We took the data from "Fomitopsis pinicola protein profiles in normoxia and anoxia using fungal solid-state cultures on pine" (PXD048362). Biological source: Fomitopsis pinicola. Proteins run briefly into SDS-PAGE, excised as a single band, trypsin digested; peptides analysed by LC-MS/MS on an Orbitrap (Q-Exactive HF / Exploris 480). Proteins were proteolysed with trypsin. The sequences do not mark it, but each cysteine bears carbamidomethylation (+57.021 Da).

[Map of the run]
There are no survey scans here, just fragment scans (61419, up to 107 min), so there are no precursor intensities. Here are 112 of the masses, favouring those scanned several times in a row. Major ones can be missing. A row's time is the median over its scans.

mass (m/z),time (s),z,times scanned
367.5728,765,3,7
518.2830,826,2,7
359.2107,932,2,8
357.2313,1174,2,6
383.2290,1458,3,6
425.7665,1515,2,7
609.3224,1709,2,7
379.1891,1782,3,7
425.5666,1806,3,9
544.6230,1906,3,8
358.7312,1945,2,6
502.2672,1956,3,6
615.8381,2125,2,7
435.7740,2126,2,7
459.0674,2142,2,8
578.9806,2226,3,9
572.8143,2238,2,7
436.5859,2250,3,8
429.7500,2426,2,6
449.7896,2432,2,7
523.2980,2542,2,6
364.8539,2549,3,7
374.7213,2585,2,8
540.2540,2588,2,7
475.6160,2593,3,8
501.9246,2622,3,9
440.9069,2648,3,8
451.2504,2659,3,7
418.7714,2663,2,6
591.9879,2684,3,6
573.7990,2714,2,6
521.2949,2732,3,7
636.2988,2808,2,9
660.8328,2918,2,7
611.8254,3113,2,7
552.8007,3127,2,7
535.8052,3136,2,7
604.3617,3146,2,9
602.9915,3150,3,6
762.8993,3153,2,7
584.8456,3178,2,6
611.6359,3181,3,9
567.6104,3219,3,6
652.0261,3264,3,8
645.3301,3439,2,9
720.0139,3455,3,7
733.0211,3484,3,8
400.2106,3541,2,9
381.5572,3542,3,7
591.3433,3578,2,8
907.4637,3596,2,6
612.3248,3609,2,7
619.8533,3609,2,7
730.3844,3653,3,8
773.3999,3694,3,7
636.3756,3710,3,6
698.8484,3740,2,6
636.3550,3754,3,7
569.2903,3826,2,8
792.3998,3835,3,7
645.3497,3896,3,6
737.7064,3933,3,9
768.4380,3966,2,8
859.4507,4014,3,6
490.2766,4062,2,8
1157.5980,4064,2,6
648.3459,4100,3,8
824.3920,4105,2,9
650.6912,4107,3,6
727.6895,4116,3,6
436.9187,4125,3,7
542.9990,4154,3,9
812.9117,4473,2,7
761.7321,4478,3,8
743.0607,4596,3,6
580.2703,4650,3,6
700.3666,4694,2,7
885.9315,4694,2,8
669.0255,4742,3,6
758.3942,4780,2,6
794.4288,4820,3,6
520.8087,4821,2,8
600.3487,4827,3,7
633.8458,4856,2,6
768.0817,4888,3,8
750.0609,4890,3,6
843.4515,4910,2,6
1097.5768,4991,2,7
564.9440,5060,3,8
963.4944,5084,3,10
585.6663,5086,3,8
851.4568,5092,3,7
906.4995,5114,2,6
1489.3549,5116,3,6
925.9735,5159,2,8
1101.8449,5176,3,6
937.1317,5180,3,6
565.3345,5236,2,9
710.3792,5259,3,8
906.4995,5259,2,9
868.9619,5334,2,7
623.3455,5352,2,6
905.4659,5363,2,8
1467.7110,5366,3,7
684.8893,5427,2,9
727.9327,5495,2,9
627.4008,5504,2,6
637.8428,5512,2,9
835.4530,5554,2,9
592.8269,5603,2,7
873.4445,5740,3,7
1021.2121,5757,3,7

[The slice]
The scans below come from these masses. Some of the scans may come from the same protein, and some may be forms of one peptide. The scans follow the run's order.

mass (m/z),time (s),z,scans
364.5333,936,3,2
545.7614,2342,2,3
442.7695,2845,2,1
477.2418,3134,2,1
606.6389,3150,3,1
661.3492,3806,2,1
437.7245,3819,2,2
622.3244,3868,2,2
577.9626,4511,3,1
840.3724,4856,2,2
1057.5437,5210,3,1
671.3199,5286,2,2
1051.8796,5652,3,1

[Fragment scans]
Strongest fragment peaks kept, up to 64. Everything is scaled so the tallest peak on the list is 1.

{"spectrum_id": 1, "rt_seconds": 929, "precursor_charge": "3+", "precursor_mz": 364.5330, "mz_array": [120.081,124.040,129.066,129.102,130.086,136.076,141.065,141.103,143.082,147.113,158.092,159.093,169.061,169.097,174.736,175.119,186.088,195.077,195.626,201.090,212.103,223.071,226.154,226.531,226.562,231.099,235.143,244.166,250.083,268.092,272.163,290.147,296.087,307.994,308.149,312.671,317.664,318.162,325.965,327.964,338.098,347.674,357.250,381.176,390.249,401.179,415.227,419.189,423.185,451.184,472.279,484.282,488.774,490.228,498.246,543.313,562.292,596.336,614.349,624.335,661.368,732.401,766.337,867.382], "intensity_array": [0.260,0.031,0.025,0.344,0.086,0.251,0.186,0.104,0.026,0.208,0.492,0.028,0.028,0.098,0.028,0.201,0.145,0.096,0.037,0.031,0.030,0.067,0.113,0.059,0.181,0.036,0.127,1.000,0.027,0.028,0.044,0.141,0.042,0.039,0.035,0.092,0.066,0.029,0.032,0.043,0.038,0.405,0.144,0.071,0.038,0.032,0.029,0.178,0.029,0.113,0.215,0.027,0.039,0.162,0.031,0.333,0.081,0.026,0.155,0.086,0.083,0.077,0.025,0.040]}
Fragment matches: y1+ 175.119, y3+ 390.249, y3++ 195.626, y5+ 562.292, y6+ 661.368, y7+ 732.401, y8++ 415.227, y1-NH3+ 158.092, a2+ 235.143, imm(Y) 136.076
Putative IDs:
- YVPAVGDSKR (confident, 99%)
Protein: Inositol-3-phosphate synthase (FOMPIDRAFT_1022843, S8FW50, Fomitopsis schrenkii)
Further peaks fit a co-eluting peptide: NAADLPK (2+, m/z 364.70): y1+ 147.113, b2+ 186.088, y2+ 244.166, y3+ 357.250, y4+ 472.279, y5+ 543.313, y6+ 614.349

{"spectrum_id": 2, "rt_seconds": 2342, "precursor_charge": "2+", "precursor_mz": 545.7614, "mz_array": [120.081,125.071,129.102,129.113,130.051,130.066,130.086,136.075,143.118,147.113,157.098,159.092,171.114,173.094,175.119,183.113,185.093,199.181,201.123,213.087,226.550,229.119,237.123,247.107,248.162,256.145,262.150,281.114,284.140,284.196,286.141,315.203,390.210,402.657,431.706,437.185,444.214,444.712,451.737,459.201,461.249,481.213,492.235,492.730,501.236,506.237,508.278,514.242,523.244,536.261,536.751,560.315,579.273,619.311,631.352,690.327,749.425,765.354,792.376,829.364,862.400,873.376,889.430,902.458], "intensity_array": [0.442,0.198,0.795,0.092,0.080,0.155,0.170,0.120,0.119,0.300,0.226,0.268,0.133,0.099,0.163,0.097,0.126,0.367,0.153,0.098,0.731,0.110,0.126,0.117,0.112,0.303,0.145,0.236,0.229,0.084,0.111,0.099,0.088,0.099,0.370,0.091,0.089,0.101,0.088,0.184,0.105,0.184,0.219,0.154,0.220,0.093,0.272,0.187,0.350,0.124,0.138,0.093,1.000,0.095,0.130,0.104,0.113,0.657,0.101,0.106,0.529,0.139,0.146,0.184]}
Fragment matches: y1+ 175.119, y2+ 262.150, y4+ 492.235, y5+ 579.273, y6+ 765.354, y7+ 862.400, y7++ 431.706, b2+ 229.119, b7+ 829.364, a2+ 201.123, p-H2O++ 536.751, imm(R) 129.113, imm(W) 159.092
Putative IDs:
- IDPWSTESR (confident, 99%)
Protein: TLC domain-containing protein (FOMPIDRAFT_1058579, S8FRB3, Fomitopsis schrenkii)
Further peaks fit a co-eluting peptide: WSPNEDKFAVASGAR (3+, m/z 545.60): y4+ 390.210, y5+ 461.249, y6+ 560.315, y7+ 631.352

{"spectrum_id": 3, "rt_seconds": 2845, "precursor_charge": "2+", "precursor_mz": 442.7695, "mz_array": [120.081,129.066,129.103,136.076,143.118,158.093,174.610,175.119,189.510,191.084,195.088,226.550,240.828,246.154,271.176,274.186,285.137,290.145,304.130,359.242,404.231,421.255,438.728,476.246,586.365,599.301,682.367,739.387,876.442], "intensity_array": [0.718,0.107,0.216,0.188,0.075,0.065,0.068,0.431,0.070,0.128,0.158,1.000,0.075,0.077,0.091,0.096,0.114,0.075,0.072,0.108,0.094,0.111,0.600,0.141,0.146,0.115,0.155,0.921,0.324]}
Fragment matches: y1+ 175.119, y2+ 246.154, y3+ 359.242, y5+ 586.365, b2+ 129.066, a3+ 158.093
Putative IDs:
- AGGLNLLAR (probable, 85%)
Protein: RAVE complex protein Rav1 C-terminal domain-containing protein (FOMPIDRAFT_150293, S8EI42, Fomitopsis schrenkii)
Further peaks fit a co-eluting peptide: MSSFHGNFFVR (3+, m/z 443.55): y2+ 274.186, y3+ 421.255, y5+ 682.367, y6+ 739.387, y7+ 876.442

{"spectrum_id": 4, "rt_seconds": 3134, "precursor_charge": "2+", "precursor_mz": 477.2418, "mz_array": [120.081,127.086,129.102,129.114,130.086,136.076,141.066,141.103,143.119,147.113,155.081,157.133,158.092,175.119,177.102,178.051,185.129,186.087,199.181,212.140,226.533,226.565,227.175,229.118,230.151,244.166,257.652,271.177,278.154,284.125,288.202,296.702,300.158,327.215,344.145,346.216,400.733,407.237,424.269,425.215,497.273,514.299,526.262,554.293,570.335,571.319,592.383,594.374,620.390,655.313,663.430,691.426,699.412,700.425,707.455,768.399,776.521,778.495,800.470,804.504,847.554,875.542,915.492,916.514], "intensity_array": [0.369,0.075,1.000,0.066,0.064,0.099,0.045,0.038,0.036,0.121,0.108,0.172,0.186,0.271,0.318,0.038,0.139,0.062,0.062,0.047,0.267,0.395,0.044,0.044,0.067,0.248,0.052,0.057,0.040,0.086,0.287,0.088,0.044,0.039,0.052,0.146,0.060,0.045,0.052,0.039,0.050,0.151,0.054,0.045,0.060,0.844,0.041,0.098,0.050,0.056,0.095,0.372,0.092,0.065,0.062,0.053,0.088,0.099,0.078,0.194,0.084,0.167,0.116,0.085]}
Fragment matches: y1+ 147.113, y2+ 278.154, y5+ 655.313, y6+ 768.399, b2+ 186.087, y1-H2O+ 129.102, y1-NH3+ 130.086, a2+ 158.092, a3+ 271.177, imm(F) 120.081
Putative IDs:
- NALETFMK (probable, 90%)
Protein: Inositol-3-phosphate synthase (FOMPIDRAFT_1022843, S8FW50, Fomitopsis schrenkii)

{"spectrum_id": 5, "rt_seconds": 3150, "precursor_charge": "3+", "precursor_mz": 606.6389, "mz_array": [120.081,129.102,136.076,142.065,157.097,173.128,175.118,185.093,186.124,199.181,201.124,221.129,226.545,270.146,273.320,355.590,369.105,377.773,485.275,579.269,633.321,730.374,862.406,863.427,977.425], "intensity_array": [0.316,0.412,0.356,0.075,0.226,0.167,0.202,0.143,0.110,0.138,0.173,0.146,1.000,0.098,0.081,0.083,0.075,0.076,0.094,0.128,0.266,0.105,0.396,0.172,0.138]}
Against scan 2, this peptide measures about 727.39 Da heavier. Shared peaks include scan 2's y1+, y5+ and y7+.
Fragment matches: y1+ 175.118, y5+ 579.269, y7+ 862.406, y8+ 977.425, y13++ 730.374, b2+ 185.093, a2+ 157.097
Putative IDs:
- SPSSLAGKIDPWSTESR (probable, 90%)
Protein: TLC domain-containing protein (FOMPIDRAFT_1058579, S8FRB3, Fomitopsis schrenkii)

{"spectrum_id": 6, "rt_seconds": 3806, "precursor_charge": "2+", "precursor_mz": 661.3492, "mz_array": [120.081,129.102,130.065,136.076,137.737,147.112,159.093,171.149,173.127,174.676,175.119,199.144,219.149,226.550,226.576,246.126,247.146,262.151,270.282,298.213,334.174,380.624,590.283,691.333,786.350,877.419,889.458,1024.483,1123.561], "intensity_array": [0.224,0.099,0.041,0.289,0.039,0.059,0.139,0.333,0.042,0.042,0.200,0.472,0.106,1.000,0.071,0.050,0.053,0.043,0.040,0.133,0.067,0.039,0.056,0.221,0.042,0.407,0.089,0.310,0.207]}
Fragment matches: y1+ 175.119, y5+ 590.283, y6+ 691.333, y7+ 877.419, y8+ 1024.483, y9+ 1123.561, b2+ 199.144, b3+ 298.213, a2+ 171.149, int. VF-CO 219.149, int. VF 247.146, imm(F) 120.081, imm(W) 159.093
Putative IDs:
- VVVFWTANTER (confident, 99%)
Protein: Inositol-3-phosphate synthase (FOMPIDRAFT_1022843, S8FW50, Fomitopsis schrenkii)

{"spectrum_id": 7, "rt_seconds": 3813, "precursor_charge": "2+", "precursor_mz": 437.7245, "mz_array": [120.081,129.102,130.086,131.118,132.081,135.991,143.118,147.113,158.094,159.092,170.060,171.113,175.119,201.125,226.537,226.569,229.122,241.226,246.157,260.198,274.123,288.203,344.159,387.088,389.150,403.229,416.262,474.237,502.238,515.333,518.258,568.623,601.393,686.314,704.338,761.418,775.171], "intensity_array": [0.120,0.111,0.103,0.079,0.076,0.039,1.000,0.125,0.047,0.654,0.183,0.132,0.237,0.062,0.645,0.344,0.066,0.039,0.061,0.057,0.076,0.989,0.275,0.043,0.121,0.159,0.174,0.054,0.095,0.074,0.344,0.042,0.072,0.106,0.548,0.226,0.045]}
Fragment matches: y1+ 175.119, y2+ 288.203, y3+ 403.229, y4+ 518.258, y5+ 704.338, b2+ 171.113, y1-NH3+ 158.094, y5-NH3++ 344.159, a2+ 143.118, imm(W) 159.092
Putative IDs:
- GLWDDIR (probable, 85%)
Protein: TLC domain-containing protein (FOMPIDRAFT_1058579, S8FRB3, Fomitopsis schrenkii)

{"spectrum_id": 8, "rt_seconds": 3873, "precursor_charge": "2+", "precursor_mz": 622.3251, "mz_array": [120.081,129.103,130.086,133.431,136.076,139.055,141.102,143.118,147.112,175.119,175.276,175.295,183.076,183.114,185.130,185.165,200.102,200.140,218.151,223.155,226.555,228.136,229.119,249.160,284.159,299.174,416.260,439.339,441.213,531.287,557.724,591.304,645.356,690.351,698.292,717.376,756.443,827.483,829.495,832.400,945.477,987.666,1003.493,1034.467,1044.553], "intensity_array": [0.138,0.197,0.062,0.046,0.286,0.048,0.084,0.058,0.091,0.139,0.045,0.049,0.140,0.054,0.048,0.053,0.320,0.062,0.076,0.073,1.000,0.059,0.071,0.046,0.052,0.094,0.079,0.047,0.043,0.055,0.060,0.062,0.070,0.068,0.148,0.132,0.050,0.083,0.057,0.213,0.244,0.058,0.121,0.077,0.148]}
Fragment matches: y1+ 175.119, y3+ 416.260, y4+ 531.287, y5+ 717.376, y6+ 832.400, y7+ 945.477, y8+ 1044.553, b2+ 200.102, b3+ 299.174, b2-NH3+ 183.076
Putative IDs:
- AQVLDWDLQR (confident, 99%)
Protein: Inositol-3-phosphate synthase (FOMPIDRAFT_1022843, S8FW50, Fomitopsis schrenkii)

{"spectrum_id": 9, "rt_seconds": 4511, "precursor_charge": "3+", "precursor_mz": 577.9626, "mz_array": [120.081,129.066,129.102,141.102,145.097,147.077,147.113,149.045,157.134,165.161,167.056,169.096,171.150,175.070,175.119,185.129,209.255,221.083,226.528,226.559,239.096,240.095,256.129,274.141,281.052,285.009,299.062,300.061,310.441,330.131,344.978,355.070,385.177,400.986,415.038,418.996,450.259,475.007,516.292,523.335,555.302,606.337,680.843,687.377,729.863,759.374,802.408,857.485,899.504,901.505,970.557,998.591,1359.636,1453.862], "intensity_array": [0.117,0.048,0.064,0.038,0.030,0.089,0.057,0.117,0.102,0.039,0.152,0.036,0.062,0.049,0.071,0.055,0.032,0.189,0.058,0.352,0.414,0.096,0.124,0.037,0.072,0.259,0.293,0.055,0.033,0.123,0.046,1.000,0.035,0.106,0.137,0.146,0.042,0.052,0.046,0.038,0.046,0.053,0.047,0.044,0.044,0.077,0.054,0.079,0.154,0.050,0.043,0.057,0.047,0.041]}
Fragment matches: y1+ 147.113, y8+ 899.504, y8++ 450.259, y9+ 998.591, y13++ 729.863, b2+ 175.070, b3+ 274.141, y1-H2O+ 129.102, b3-H2O+ 256.129, a2+ 147.077, imm(F) 120.081
Putative IDs:
- SSVVDDMVGANHLLFK (probable, 90%)
Protein: Inositol-3-phosphate synthase (FOMPIDRAFT_1022843, S8FW50, Fomitopsis schrenkii)

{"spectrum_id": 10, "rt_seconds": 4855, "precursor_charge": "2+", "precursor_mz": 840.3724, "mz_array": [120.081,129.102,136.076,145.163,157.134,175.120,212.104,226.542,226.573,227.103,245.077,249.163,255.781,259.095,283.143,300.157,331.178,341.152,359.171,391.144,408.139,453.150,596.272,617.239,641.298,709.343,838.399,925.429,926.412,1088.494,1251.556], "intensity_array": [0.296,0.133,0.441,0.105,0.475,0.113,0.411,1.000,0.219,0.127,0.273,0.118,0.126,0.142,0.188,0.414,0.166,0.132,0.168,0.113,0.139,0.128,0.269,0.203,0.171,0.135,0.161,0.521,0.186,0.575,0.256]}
Fragment matches: y1+ 175.120, y5+ 596.272, y6+ 709.343, y7+ 838.399, y8+ 925.429, y9+ 1088.494, y10+ 1251.556, b3+ 300.157, a2+ 157.134, int. DE 245.077, imm(F) 120.081, imm(Y) 136.076
Putative IDs:
- AIDEYYSEIFCGGR (confident, 99%)
Protein: Inositol-3-phosphate synthase (FOMPIDRAFT_1022843, S8FW50, Fomitopsis schrenkii)

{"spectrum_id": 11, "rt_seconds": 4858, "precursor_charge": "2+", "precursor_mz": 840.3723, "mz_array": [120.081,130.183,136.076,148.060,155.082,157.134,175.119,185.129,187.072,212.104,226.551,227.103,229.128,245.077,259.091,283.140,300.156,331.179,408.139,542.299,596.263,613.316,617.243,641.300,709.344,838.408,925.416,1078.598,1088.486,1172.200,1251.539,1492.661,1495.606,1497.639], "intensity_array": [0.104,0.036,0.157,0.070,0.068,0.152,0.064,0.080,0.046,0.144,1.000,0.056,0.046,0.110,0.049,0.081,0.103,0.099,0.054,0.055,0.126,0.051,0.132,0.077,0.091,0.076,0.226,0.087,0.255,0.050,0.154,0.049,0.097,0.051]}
The same precursor as scan 10 and at about the same time. The peaks in common include scan 10's b3+, y1+, y5+, y6+, y8+, y9+ and y10+.
Fragment matches: y1+ 175.119, y5+ 596.263, y6+ 709.344, y8+ 925.416, y9+ 1088.486, y10+ 1251.539, y12+ 1495.606, b2+ 185.129, b3+ 300.156, a2+ 157.134, int. DEY 408.139, imm(F) 120.081, imm(Y) 136.076
Putative IDs:
- AIDEYYSEIFCGGR (confident, 99%)
Protein: Inositol-3-phosphate synthase (FOMPIDRAFT_1022843, S8FW50, Fomitopsis schrenkii)

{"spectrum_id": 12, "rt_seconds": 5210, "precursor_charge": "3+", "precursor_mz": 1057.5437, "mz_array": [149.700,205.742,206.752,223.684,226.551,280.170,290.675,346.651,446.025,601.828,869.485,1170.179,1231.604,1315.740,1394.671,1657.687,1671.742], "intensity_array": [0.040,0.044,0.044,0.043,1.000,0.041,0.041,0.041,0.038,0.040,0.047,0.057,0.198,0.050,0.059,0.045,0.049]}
Fragment matches: y11+ 1231.604, y12+ 1394.671, b12++ 601.828, b13+ 1315.740
Putative IDs:
- QVLPHM[Oxidation]AALGAPLPSIYYPDFIAANQEAR selected as M+1 (possible, 55%)
Protein: Inositol-3-phosphate synthase (FOMPIDRAFT_1022843, S8FW50, Fomitopsis schrenkii), if the peptide is right

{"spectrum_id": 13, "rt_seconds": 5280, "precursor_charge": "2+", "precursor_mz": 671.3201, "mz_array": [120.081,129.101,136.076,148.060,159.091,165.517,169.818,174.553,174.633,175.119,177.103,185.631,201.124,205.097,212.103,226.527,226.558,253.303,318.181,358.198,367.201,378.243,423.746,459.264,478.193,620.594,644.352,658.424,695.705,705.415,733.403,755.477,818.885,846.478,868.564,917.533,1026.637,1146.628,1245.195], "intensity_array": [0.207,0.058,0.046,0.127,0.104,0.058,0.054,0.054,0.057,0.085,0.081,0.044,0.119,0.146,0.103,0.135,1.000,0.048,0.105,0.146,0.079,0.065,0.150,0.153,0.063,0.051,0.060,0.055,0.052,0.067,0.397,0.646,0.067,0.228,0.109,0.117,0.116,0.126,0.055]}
Fragment matches: nothing assigned
Putative IDs: unknown
Seems to contain ions of: RFATVSALAASALPSLVLAR (3+, m/z 672.07): y1+ 175.119, y6+ 658.424, b7+ 733.403, y7+ 755.477, b8+ 846.478, y8+ 868.564, y10+ 1026.637, b12+ 1146.628

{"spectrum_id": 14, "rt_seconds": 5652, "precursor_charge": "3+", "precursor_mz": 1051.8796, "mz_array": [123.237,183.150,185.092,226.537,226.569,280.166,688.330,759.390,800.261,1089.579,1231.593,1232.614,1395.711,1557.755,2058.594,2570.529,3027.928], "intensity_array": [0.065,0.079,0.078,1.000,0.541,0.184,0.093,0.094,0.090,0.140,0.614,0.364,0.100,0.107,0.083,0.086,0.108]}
Fragment matches: y6+ 688.330, y11+ 1231.593, y13+ 1557.755, b11+ 1089.579, b7-H2O+ 759.390
Putative IDs:
- QVLPHMAALGAPLPSIYYPDFIAANQEAR (possible, 60%)
Protein: Inositol-3-phosphate synthase (FOMPIDRAFT_1022843, S8FW50, Fomitopsis schrenkii), if the peptide is right

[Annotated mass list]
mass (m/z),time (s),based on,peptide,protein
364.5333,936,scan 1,YVPAVGDSKR,Inositol-3-phosphate synthase (S8FW50)
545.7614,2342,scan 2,IDPWSTESR,TLC domain-containing protein (S8FRB3)
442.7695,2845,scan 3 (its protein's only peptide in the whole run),AGGLNLLAR,RAVE complex protein Rav1 C-terminal domain-containing protein (S8EI42) (rests on one peptide)
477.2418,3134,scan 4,NALETFMK,Inositol-3-phosphate synthase (S8FW50)
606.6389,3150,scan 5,SPSSLAGKIDPWSTESR,TLC domain-containing protein (S8FRB3)
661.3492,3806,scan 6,VVVFWTANTER,Inositol-3-phosphate synthase (S8FW50)
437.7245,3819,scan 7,GLWDDIR,TLC domain-containing protein (S8FRB3)
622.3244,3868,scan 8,AQVLDWDLQR,Inositol-3-phosphate synthase (S8FW50)
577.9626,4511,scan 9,SSVVDDMVGANHLLFK,Inositol-3-phosphate synthase (S8FW50)
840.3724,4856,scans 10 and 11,AIDEYYSEIFCGGR,Inositol-3-phosphate synthase (S8FW50)
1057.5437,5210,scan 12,QVLPHM[Oxidation]AALGAPLPSIYYPDFIAANQEAR selected as M+1 (uncertain),"Inositol-3-phosphate synthase (S8FW50), if the peptide is right"
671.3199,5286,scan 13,not assigned,-
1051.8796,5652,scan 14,QVLPHMAALGAPLPSIYYPDFIAANQEAR (uncertain),"Inositol-3-phosphate synthase (S8FW50), if the peptide is right"

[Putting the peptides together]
- Scans 1, 4, 6, 8, 9, 10 and 11: 6 peptides of Inositol-3-phosphate synthase (FOMPIDRAFT_1022843, S8FW50, Fomitopsis schrenkii). These scans cover residues 184-193, 255-265, 390-405, 431-454 and 532-539 of its 557 residues. Scans 12 and 14 may belong here too.
- Scans 2, 5 and 7: 3 peptides of TLC domain-containing protein (FOMPIDRAFT_1058579, S8FRB3, Fomitopsis schrenkii). These scans cover residues 51-74 of its 414 residues.